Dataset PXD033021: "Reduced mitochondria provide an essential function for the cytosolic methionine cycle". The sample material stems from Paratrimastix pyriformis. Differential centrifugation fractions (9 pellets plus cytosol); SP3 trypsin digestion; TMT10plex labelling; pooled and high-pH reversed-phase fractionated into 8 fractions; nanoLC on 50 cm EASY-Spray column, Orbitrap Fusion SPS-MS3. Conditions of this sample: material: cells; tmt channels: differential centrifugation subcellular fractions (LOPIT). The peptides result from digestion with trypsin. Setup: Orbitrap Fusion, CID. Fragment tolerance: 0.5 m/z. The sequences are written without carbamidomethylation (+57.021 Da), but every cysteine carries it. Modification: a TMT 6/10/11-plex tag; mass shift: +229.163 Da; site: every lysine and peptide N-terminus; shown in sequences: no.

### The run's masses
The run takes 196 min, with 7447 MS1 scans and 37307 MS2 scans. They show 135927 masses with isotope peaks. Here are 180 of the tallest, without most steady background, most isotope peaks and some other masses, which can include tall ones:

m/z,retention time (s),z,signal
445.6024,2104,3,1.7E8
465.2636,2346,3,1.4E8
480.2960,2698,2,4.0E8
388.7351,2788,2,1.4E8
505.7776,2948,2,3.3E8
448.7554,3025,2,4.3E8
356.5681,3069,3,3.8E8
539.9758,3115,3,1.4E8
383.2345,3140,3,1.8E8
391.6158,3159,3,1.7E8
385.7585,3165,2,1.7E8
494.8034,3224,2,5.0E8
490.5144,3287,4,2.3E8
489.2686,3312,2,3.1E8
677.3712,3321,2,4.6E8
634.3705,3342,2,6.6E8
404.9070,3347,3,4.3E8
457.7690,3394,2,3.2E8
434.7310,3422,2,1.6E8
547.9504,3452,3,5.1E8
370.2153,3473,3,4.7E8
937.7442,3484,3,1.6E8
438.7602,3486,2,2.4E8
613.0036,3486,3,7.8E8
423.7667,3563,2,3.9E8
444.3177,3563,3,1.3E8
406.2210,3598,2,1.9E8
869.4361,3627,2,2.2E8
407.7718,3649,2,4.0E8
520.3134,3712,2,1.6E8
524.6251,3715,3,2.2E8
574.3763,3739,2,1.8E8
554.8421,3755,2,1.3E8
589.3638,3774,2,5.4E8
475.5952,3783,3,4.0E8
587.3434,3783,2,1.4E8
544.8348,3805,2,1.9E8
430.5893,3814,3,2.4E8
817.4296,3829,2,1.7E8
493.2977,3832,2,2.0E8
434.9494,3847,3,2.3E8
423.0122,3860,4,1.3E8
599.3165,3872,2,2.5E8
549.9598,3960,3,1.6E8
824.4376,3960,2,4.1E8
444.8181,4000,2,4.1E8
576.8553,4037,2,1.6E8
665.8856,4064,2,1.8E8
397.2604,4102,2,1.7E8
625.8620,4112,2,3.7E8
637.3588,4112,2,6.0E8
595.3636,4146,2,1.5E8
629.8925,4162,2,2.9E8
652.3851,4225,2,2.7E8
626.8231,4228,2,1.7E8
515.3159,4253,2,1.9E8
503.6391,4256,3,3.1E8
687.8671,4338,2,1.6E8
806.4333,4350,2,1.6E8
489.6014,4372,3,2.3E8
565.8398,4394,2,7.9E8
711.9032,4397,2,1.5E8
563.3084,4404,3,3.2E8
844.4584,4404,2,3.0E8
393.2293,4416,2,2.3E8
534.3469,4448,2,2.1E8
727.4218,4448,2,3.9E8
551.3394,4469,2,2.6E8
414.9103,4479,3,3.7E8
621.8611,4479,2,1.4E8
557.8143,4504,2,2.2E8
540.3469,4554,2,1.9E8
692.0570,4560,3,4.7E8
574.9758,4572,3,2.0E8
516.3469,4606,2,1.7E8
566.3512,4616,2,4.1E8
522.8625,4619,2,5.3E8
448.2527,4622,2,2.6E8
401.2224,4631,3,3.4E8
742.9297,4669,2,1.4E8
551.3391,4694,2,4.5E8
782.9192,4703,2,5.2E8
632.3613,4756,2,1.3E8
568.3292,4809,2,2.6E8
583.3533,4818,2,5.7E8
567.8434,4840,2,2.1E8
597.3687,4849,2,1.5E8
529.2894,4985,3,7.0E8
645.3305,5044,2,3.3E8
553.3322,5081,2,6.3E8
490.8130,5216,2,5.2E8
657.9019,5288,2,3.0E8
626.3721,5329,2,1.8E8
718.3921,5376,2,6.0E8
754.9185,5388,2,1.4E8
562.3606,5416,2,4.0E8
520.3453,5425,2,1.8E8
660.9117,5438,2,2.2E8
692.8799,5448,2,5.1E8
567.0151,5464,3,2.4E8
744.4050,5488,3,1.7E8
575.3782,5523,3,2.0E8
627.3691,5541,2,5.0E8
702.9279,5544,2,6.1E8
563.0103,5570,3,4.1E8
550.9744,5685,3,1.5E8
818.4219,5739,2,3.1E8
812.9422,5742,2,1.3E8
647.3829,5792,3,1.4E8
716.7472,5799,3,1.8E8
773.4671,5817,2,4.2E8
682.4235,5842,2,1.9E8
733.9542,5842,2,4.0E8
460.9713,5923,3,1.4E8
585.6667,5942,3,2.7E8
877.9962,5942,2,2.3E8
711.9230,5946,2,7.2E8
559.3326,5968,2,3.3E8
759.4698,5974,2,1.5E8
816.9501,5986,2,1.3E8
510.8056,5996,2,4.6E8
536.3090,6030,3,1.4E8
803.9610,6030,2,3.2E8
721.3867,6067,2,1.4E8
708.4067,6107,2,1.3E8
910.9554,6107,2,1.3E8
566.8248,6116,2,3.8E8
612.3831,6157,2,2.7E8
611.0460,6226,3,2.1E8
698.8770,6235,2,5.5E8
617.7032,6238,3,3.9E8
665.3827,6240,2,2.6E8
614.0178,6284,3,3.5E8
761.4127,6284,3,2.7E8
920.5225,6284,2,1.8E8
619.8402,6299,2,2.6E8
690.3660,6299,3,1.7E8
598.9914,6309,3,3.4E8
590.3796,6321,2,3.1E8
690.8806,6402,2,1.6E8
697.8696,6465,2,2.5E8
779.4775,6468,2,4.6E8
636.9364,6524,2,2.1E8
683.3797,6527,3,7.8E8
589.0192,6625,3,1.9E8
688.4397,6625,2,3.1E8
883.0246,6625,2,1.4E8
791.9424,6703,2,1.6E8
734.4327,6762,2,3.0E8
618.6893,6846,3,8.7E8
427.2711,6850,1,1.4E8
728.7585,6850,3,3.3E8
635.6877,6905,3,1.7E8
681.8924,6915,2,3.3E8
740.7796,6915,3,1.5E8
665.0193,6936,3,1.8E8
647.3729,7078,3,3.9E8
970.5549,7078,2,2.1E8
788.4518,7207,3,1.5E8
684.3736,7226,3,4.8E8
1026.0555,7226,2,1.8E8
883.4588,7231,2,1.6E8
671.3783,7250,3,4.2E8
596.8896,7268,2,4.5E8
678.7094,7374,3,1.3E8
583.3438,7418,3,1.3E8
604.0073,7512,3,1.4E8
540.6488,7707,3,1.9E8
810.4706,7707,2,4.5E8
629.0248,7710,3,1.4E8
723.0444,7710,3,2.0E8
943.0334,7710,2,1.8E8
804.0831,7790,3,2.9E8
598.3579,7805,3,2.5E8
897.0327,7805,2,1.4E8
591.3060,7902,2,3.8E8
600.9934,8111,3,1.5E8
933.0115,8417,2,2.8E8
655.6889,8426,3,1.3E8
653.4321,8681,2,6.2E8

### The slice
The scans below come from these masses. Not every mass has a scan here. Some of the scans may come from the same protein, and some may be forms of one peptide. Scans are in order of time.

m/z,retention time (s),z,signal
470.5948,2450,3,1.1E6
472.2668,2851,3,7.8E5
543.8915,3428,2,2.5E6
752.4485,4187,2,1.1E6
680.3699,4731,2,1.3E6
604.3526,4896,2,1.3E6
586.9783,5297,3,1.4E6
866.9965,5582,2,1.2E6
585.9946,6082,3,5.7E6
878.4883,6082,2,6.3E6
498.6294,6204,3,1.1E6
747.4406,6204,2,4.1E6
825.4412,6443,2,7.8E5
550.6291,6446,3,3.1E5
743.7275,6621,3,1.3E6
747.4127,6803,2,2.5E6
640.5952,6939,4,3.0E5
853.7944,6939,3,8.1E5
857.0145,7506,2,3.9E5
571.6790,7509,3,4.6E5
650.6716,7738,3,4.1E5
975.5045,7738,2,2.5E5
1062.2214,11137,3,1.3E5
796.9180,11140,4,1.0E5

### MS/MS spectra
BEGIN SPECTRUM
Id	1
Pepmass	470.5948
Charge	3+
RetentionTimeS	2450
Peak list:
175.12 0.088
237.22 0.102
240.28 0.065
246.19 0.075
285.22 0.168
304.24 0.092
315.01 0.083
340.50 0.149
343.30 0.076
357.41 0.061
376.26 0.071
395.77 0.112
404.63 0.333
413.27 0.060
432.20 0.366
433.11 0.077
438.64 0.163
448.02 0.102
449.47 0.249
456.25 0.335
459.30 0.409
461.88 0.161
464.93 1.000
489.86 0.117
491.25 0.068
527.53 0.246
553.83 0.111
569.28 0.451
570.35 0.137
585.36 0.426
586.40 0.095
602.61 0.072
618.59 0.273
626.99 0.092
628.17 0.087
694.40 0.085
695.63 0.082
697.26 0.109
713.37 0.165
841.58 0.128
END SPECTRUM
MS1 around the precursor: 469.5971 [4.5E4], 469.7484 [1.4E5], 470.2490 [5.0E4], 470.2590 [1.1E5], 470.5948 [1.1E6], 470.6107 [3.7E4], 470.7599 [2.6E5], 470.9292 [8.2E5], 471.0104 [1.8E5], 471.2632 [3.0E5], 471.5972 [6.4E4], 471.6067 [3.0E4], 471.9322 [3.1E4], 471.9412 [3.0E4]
Candidates:
* ILEQQHQER - 0.99
Assignments: 175.12 = y1 +R; 304.24 = y2 +E; 432.20 = y3 +Q; 569.28 = y4 +H; 285.22 = y4^2; 697.26 = y5 +Q; 413.27 = y6^2 +Q; 343.30 = b1 +I; 456.25 = b2 +L; 585.36 = b3 +E; 713.37 = b4 +Q; 357.41 = b4^2; 841.58 = b5 +Q; 489.86 = b6^2 +H; 553.83 = b7^2 +Q; 618.59 = b8^2 +E; 464.93 = parent-H2O^3; 433.11 = y3 iso1; 570.35 = y4 iso1; 586.40 = b3 iso1

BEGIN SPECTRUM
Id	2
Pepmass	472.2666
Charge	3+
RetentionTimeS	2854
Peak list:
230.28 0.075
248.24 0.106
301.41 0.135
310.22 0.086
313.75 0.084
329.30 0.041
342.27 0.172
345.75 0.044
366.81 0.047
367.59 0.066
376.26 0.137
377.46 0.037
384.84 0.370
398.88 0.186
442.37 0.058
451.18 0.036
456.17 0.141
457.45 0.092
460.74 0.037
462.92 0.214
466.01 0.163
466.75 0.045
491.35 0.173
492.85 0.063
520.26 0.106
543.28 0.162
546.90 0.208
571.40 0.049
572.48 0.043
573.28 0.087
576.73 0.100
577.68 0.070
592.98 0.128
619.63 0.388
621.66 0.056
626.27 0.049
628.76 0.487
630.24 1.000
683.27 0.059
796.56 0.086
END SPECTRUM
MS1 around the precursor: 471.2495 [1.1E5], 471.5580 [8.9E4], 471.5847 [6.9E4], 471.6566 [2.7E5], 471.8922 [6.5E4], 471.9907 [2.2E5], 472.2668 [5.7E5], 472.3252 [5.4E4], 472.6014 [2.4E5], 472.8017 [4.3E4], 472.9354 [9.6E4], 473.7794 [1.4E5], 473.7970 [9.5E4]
Candidates:
* HMQGIQDK - 0.98
Assignments: 376.26 = y1 +K; 491.35 = y2 +D; 619.63 = y3 +Q; 310.22 = y3^2; 366.81 = y4^2 +I; 626.27 = b3 +HMQ; 313.75 = b3^2; 683.27 = b4 +G; 342.27 = b4^2; 796.56 = b5 +I; 398.88 = b5^2; 462.92 = b6^2 +Q; 520.26 = b7^2 +D

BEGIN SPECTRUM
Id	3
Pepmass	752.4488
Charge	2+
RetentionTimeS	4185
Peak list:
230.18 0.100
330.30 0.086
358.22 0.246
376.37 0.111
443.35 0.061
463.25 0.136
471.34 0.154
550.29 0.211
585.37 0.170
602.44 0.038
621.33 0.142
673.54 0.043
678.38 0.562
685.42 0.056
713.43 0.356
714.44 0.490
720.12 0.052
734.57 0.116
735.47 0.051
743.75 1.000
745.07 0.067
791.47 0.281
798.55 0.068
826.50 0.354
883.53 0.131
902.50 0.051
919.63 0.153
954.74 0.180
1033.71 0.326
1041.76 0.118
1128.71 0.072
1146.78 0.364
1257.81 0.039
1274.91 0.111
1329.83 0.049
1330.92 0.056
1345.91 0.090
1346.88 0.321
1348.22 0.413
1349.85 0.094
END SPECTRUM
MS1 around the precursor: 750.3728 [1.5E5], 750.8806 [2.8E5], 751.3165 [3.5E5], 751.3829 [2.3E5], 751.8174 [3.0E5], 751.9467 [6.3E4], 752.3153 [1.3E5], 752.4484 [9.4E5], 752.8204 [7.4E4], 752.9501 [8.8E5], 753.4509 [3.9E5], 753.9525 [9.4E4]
Candidates:
* QLNQLGASSK - 0.99
Assignments: 376.37 = y1 +K; 463.25 = y2 +S; 550.29 = y3 +S; 621.33 = y4 +A; 678.38 = y5 +G; 791.47 = y6 +L; 919.63 = y7 +Q; 1033.71 = y8 +N; 1146.78 = y9 +L; 358.22 = b1 +Q; 471.34 = b2 +L; 585.37 = b3 +N; 713.43 = b4 +Q; 826.50 = b5 +L; 883.53 = b6 +G; 954.74 = b7 +A; 1041.76 = b8 +S; 902.50 = y7-NH3; 330.30 = a1; 443.35 = a2; 685.42 = a4; 798.55 = a5; 743.75 = parent-H2O^2

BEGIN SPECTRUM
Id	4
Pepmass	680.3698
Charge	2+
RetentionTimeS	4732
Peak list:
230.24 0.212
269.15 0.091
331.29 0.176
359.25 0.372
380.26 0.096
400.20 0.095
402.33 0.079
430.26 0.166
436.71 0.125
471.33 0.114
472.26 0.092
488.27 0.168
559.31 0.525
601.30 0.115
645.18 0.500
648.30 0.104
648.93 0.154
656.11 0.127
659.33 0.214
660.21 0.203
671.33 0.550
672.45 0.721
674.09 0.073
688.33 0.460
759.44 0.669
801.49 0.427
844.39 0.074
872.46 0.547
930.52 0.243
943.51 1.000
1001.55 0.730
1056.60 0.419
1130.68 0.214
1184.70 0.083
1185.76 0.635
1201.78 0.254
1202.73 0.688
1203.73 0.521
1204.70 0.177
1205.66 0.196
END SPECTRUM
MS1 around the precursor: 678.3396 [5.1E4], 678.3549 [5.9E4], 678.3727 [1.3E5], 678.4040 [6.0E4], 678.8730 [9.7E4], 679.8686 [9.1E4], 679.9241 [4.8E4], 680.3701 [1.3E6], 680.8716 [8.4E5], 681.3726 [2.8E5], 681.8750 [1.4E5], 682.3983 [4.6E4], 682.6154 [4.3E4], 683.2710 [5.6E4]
Candidates:
* EAEEALALER - 0.99
Assignments: 488.27 = y4; 601.30 = y5 +L; 672.45 = y6 +A; 801.49 = y7 +E; 930.52 = y8 +E; 1001.55 = y9 +A; 359.25 = b1 +E; 430.26 = b2 +A; 559.31 = b3 +E; 688.33 = b4 +E; 759.44 = b5 +A; 872.46 = b6 +L; 943.51 = b7 +A; 1056.60 = b8 +L; 1185.76 = b9 +E; 400.20 = y3-NH3; 471.33 = y4-NH3; 331.29 = a1; 402.33 = a2; 844.39 = a6; 671.33 = parent-H2O^2

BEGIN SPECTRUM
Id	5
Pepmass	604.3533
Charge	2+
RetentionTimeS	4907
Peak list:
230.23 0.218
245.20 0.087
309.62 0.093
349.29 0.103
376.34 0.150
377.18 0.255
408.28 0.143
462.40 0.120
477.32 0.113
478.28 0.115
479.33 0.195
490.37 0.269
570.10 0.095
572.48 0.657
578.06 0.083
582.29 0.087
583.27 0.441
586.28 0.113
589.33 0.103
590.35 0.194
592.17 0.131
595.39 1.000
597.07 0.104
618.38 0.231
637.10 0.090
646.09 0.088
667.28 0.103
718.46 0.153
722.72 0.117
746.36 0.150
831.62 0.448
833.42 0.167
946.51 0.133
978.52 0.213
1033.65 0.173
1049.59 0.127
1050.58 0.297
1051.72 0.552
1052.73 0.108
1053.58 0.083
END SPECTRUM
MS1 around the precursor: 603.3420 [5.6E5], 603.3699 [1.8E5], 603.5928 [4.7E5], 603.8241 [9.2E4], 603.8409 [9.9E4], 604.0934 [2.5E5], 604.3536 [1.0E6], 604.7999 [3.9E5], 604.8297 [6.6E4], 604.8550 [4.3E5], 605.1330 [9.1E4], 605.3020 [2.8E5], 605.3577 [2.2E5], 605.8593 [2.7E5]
Candidates:
* FLQQSLSR - 0.99
Assignments: 718.46 = y6; 831.62 = y7 +L; 377.18 = b1 +F; 490.37 = b2 +L; 618.38 = b3 +Q; 746.36 = b4 +Q; 833.42 = b5 +S; 946.51 = b6 +L; 1033.65 = b7 +S; 245.20 = y2-NH3; 349.29 = a1; 462.40 = a2 or y4; 590.35 = y5 or a3; 595.39 = parent-H2O^2

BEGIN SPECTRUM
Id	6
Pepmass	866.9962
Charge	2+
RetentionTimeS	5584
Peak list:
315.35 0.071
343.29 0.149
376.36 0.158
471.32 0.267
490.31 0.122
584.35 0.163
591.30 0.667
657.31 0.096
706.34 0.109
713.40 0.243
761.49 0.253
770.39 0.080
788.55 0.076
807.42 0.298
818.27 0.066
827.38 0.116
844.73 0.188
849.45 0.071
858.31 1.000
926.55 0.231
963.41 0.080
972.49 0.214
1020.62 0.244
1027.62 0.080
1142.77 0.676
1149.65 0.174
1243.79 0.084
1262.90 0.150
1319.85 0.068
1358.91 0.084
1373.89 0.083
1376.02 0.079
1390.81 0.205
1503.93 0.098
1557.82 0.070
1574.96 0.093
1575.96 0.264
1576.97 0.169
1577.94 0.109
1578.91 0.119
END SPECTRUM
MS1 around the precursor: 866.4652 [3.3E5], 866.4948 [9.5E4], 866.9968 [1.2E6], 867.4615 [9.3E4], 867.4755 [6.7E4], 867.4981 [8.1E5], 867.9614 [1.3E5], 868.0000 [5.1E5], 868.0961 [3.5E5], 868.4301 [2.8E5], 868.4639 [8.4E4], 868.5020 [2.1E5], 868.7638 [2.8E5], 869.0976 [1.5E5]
Candidates:
* LQIENVTDTNK - 0.99
Assignments: 376.36 = y1 +K; 490.31 = y2 +N; 591.30 = y3 +T; 706.34 = y4 +D; 807.42 = y5 +T; 1020.62 = y7 +NV; 1149.65 = y8 +E; 1262.90 = y9 +I; 1390.81 = y10 +Q; 343.29 = b1 +L; 471.32 = b2 +Q; 584.35 = b3 +I; 713.40 = b4 +E; 827.38 = b5 +N; 926.55 = b6 +V; 1027.62 = b7 +T; 1142.77 = b8 +D; 1243.79 = b9 +T; 315.35 = a1; 858.31 = parent-H2O^2

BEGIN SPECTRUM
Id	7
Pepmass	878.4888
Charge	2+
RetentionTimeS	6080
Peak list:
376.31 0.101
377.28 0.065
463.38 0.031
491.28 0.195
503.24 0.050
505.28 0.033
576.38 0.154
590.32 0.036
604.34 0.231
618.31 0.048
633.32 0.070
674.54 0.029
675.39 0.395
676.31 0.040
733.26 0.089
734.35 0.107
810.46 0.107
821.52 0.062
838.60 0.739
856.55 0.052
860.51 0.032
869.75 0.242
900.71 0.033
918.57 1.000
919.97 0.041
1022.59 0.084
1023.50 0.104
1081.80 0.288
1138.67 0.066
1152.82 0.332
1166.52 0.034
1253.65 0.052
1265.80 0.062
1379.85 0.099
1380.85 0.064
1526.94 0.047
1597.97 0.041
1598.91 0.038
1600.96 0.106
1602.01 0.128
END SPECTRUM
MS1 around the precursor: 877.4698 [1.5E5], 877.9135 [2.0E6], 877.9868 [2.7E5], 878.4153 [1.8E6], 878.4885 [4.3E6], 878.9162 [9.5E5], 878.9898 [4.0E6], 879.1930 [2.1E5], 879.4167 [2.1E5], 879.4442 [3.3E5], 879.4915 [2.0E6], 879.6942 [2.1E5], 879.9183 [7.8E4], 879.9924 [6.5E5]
Candidates:
* M(ox)NIVTYVGQEK - 0.95
Assignments: 376.31 = y1 +K; 505.28 = y2 +E; 1152.82 = y8; 1265.80 = y9 +I; 1379.85 = y10 +N; 377.28 = b1 +M(ox); 491.28 = b2 +N; 604.34 = b3 +I; 463.38 = a2; 576.38 = a3; 675.39 = a4; 869.75 = parent-H2O^2

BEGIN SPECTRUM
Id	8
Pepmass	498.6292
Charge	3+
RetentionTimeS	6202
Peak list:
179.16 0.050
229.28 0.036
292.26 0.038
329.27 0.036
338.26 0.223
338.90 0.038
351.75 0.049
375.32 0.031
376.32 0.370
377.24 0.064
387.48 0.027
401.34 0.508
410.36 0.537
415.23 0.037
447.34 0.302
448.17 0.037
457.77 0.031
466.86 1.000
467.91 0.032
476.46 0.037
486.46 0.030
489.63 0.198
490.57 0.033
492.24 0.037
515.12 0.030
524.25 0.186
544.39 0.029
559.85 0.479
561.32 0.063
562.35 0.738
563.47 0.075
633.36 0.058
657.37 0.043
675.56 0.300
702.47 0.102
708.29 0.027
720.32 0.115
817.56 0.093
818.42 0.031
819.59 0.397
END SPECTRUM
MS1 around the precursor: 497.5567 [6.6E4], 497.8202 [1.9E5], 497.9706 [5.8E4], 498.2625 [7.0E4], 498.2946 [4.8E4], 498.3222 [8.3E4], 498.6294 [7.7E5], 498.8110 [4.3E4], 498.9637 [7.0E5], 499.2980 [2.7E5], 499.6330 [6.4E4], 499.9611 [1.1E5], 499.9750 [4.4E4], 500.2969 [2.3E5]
Candidates:
* NAFASVIDAK - 0.99
Assignments: 376.32 = y1 +K; 447.34 = y2 +A; 675.56 = y4 +ID; 338.26 = y4^2; 415.23 = b2 +NA; 633.36 = b4 +FA; 720.32 = b5 +S; 819.59 = b6 +V; 410.36 = b6^2; 524.25 = b8^2 +ID; 559.85 = b9^2 +A; 657.37 = y4-H2O; 702.47 = b5-H2O; 351.75 = b5-H2O^2; 401.34 = b6-H2O^2; 466.86 = y7^2 or b7^2; 562.35 = y3 or b3; 377.24 = y1 iso1; 448.17 = y2 iso1

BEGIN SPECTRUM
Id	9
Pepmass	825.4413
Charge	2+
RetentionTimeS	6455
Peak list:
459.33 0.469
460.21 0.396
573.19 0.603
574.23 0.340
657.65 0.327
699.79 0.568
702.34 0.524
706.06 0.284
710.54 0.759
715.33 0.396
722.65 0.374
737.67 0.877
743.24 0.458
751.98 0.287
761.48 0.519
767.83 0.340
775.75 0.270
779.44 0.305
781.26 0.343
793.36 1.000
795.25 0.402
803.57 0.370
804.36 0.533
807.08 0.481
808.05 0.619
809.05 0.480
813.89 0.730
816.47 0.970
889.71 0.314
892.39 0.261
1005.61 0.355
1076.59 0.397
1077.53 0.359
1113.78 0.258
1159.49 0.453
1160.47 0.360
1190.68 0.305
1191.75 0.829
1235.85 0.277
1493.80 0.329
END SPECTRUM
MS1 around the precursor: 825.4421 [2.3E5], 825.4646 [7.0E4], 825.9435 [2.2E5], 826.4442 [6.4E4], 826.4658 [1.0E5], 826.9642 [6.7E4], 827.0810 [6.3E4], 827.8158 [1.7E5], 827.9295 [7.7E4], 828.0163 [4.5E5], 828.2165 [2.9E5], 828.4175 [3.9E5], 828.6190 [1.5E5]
Candidates:
* TELSTMLADQVGR - 0.99
Assignments: 459.33 = y4; 889.71 = y8; 1077.53 = y10 +ST; 1190.68 = y11 +L; 573.19 = b3 +TEL; 761.48 = b5 +ST; 892.39 = b6 +M; 1005.61 = b7 +L; 1076.59 = b8 +A; 1191.75 = b9 +D; 816.47 = parent-H2O^2

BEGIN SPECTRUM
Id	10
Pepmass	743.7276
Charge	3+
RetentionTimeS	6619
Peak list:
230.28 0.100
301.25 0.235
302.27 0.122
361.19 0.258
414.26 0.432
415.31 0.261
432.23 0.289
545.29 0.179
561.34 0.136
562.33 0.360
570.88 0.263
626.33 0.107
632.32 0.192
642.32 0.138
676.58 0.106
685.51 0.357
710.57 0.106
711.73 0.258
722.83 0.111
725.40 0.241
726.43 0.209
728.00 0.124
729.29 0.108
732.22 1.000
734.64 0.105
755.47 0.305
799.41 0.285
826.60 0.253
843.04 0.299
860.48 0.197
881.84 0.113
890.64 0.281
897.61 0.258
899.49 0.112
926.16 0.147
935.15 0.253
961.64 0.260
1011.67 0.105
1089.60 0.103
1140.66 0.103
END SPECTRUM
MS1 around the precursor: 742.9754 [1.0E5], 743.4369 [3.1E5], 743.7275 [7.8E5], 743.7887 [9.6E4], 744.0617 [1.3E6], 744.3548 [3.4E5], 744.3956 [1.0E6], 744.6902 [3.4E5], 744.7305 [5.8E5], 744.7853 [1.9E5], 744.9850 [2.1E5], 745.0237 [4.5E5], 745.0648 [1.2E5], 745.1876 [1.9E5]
Candidates:
* LGELIAANEQTNNSLAGER - 0.99
Assignments: 361.19 = y3 +GER; 432.23 = y4 +A; 545.29 = y5 +L; 632.32 = y6 +S; 860.48 = y8 +NN; 1089.60 = y10 +QT; 642.32 = b4; 755.47 = b5 +I; 826.60 = b6 +A; 897.61 = b7 +A; 1011.67 = b8 +N; 1140.66 = b9 +E; 570.88 = b9^2; 685.51 = b11^2 +QT; 799.41 = b13^2 +NN; 843.04 = b14^2 +S; 899.49 = b15^2 +L; 676.58 = b11-H2O^2; 890.64 = b15-H2O^2; 926.16 = b16-H2O^2; 414.26 = y4-H2O or b6^2; 935.15 = b16^2 or y18-H2O^2

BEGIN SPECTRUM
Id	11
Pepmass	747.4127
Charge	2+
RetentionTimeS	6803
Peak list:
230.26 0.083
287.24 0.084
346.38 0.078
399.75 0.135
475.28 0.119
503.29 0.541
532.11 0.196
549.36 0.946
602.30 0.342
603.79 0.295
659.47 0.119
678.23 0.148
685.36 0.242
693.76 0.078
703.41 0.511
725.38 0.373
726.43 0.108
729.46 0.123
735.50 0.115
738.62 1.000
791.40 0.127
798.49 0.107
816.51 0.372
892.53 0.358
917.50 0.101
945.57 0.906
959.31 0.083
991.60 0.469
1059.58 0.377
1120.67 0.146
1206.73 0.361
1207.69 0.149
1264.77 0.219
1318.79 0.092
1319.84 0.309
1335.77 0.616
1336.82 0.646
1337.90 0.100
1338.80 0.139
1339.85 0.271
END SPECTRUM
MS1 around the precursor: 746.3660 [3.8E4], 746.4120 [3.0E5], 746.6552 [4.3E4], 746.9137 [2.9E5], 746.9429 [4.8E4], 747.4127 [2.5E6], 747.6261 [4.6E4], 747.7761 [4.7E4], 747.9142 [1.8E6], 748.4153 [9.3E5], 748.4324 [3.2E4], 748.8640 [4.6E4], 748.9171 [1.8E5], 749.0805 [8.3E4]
Candidates:
* GSEVTIENFLR - 0.99
Assignments: 549.36 = y4; 791.40 = y6 +IE; 892.53 = y7 +T; 991.60 = y8 +V; 1120.67 = y9 +E; 1207.69 = y10 +S; 287.24 = b1 +G; 503.29 = b3 +SE; 602.30 = b4 +V; 703.41 = b5 +T; 816.51 = b6 +I; 945.57 = b7 +E; 1059.58 = b8 +N; 1206.73 = b9 +F; 1319.84 = b10 +L; 685.36 = b5-H2O; 798.49 = b6-H2O; 346.38 = a2; 475.28 = a3; 917.50 = a7; 738.62 = parent-H2O^2

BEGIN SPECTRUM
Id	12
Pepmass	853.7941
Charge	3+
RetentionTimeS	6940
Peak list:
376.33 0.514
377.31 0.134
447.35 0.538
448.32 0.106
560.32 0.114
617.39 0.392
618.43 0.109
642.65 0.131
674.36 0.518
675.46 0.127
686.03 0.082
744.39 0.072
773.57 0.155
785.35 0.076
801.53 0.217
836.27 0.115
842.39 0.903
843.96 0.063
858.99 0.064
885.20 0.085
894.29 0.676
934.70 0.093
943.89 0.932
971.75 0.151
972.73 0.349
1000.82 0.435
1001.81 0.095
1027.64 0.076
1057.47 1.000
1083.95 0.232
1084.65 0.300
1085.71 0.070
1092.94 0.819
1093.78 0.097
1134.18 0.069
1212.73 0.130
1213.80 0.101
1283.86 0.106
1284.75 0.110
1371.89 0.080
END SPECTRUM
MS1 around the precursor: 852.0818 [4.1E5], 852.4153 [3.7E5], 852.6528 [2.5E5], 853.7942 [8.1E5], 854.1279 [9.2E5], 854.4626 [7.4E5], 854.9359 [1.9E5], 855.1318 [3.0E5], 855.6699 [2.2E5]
Candidates:
* QEQLNELQASSEEAVGGLAK - 0.99
Assignments: 376.33 = y1 +K; 447.35 = y2 +A; 560.32 = y3 +L; 617.39 = y4 +G; 773.57 = y6 +VG; 842.39 = b5; 1084.65 = b7 +EL; 1212.73 = b8 +Q; 1283.86 = b9 +A; 642.65 = b9^2; 686.03 = b10^2 +S; 894.29 = b14^2; 943.89 = b15^2 +V; 1000.82 = b17^2 +GG; 1057.47 = b18^2 +L; 1092.94 = b19^2 +A; 885.20 = b14-H2O^2; 934.70 = b15-H2O^2; 674.36 = y5 or y12^2; 971.75 = b6 or b16^2; 377.31 = y1 iso1; 448.32 = y2 iso1; 618.43 = y4 iso1; 1213.80 = b8 iso1

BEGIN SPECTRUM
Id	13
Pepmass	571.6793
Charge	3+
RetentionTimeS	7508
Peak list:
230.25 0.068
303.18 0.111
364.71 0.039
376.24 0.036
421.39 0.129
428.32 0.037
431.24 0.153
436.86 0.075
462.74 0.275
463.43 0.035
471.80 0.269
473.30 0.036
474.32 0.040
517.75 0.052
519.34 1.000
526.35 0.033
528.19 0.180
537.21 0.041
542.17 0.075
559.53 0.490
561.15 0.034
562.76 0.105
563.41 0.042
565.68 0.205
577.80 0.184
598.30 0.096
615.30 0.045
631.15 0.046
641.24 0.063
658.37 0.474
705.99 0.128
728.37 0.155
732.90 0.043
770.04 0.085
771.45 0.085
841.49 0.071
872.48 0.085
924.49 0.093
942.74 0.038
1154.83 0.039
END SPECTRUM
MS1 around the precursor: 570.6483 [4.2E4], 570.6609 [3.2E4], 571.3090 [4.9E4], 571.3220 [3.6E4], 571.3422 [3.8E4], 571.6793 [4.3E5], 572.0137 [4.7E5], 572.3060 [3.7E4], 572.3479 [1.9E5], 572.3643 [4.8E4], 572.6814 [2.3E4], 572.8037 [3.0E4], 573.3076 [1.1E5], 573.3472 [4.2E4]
Candidates:
* QVSALLTLVQQQR - 0.99
Assignments: 303.18 = y2 +QR; 431.24 = y3 +Q; 559.53 = y4 +Q; 658.37 = y5 +V; 771.45 = y6 +L; 872.48 = y7 +T; 436.86 = y7^2; 615.30 = b4; 728.37 = b5 +L; 364.71 = b5^2; 841.49 = b6 +L; 421.39 = b6^2; 942.74 = b7 +T; 471.80 = b7^2; 528.19 = b8^2 +L; 1154.83 = b9 +V; 577.80 = b9^2; 705.99 = b11^2 +QQ; 770.04 = b12^2 +Q; 542.17 = y4-NH3; 526.35 = b3-H2O; 598.30 = b4-NH3; 924.49 = b7-H2O; 462.74 = b7-H2O^2; 519.34 = b8-H2O^2; 565.68 = parent-H2O^3

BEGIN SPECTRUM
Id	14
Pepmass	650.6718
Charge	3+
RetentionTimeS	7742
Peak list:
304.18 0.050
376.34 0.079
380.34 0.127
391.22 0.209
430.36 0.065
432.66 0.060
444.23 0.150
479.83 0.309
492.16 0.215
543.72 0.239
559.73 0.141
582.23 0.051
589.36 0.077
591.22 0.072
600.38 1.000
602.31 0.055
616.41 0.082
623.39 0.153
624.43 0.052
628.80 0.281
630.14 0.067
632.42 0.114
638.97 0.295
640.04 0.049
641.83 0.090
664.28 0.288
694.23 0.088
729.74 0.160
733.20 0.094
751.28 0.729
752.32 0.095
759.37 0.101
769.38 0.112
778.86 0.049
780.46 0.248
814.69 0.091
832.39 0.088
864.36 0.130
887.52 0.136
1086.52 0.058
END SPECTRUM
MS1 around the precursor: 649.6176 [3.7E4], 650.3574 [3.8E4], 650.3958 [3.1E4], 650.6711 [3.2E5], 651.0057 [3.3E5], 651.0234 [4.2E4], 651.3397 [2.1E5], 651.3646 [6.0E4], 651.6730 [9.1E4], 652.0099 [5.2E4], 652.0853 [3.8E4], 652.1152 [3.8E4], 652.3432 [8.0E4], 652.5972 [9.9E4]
Candidates:
* DLMGLQAQLGAMTSER - 0.99
Assignments: 304.18 = y2 +ER; 391.22 = y3 +S; 492.16 = y4 +T; 694.23 = y6 +AM; 751.28 = y7 +G; 376.34 = y7^2; 864.36 = y8 +L; 432.66 = y8^2; 589.36 = b3 +DLM; 759.37 = b5 +GL; 380.34 = b5^2; 887.52 = b6 +Q; 444.23 = b6^2; 479.83 = b7^2 +A; 1086.52 = b8 +Q; 543.72 = b8^2; 600.38 = b9^2 +L; 628.80 = b10^2 +G; 664.28 = b11^2 +A; 729.74 = b12^2 +M; 780.46 = b13^2 +T; 733.20 = y7-H2O; 591.22 = b9-H2O^2; 430.36 = a2; 752.32 = y7 iso1

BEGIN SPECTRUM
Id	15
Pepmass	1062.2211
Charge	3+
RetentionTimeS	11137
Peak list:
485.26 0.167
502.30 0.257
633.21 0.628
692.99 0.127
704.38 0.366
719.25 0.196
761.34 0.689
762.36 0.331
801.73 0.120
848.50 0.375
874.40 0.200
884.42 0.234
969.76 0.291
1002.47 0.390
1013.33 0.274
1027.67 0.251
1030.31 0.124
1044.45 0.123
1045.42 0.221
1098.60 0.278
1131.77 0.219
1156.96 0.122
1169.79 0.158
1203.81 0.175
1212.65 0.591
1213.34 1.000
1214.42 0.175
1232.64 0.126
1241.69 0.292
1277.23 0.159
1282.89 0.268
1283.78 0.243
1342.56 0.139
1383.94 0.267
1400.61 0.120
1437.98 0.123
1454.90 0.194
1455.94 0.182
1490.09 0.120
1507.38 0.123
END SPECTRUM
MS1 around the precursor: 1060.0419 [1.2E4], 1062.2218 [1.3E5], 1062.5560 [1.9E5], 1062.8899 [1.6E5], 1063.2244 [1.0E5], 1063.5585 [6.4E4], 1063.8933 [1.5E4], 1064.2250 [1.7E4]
Candidates:
* AALEQQVEALTAQLADATEQLGAMQQAR - 0.99
Assignments: 502.30 = y4; 633.21 = y5 +M; 704.38 = y6 +A; 761.34 = y7 +G; 874.40 = y8 +L; 1002.47 = y9 +Q; 1131.77 = y10 +E; 1232.64 = y11 +T; 801.73 = y15^2; 1044.45 = y20^2; 969.76 = b7; 1098.60 = b8 +E; 1169.79 = b9 +A; 1282.89 = b10 +L; 1383.94 = b11 +T; 1454.90 = b12 +A; 848.50 = b14^2 +QL; 884.42 = b15^2 +A; 1027.67 = b18^2 +DAT; 1212.65 = b21^2 +EQL; 1342.56 = b24^2 +GAM; 1400.61 = y13-H2O; 1203.81 = b21-H2O^2; 485.26 = b3 or y4-NH3; 762.36 = y7 iso1; 1283.78 = b10 iso1; 1455.94 = b12 iso1

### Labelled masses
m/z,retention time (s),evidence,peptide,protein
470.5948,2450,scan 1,ILEQQHQER,WW domain-binding protein 4 (A0ABQ8U4D9)
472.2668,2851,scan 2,HMQGIQDK,WW domain-binding protein 4 (A0ABQ8U4D9)
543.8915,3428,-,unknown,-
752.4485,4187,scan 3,QLNQLGASSK,Uncharacterized protein (A0ABQ8UHS0)
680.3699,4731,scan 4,EAEEALALER,Uncharacterized protein (A0ABQ8UHS0)
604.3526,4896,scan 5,FLQQSLSR,Uncharacterized protein (A0ABQ8UHS0)
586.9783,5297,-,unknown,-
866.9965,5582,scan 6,LQIENVTDTNK,Uncharacterized protein (A0ABQ8UHS0)
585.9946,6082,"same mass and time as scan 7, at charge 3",M(ox)NIVTYVGQEK,Glycosyl group 1 family protein (A0ABQ8UA14)
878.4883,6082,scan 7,M(ox)NIVTYVGQEK,Glycosyl group 1 family protein (A0ABQ8UA14)
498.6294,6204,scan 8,NAFASVIDAK,Glycosyl group 1 family protein (A0ABQ8UA14)
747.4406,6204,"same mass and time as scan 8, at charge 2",NAFASVIDAK,Glycosyl group 1 family protein (A0ABQ8UA14)
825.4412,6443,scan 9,TELSTMLADQVGR,Uncharacterized protein (A0ABQ8UHS0)
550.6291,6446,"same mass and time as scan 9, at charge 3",TELSTMLADQVGR,Uncharacterized protein (A0ABQ8UHS0)
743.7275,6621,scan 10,LGELIAANEQTNNSLAGER,Uncharacterized protein (A0ABQ8UHS0)
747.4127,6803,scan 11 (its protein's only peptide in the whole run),GSEVTIENFLR,GPI-anchor transamidase (A0ABQ8UTW1) (rests on one peptide)
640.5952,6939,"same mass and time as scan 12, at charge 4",QEQLNELQASSEEAVGGLAK,Uncharacterized protein (A0ABQ8UHS0)
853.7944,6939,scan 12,QEQLNELQASSEEAVGGLAK,Uncharacterized protein (A0ABQ8UHS0)
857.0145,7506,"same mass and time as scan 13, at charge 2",QVSALLTLVQQQR,Uncharacterized protein (A0ABQ8UHS0)
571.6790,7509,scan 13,QVSALLTLVQQQR,Uncharacterized protein (A0ABQ8UHS0)
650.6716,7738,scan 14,DLMGLQAQLGAMTSER,Uncharacterized protein (A0ABQ8UHS0)
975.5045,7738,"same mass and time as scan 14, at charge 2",DLMGLQAQLGAMTSER,Uncharacterized protein (A0ABQ8UHS0)
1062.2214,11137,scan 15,AALEQQVEALTAQLADATEQLGAMQQAR,Uncharacterized protein (A0ABQ8UHS0)
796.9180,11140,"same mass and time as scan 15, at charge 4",AALEQQVEALTAQLADATEQLGAMQQAR,Uncharacterized protein (A0ABQ8UHS0)

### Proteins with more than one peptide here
- Scans 1 and 2: 2 peptides of WW domain-binding protein 4 (PAPYR_11147, A0ABQ8U4D9). These scans cover residues 43-50 and 195-203 of its 406 residues.
- Scans 3, 4, 5, 6, 9, 10, 12, 13, 14 and 15: 10 peptides of Uncharacterized protein (PAPYR_5296, A0ABQ8UHS0). These scans cover residues 258-270, 308-318, 457-466, 987-1014, 1110-1128, 1477-1486, 1702-1721, 1757-1772, 2053-2065 and 2193-2200 of its 2769 residues.
- Scans 7 and 8: 2 peptides of Glycosyl group 1 family protein (PAPYR_8754, A0ABQ8UA14). These scans cover residues 2158-2168 and 2572-2581 of its 2661 residues.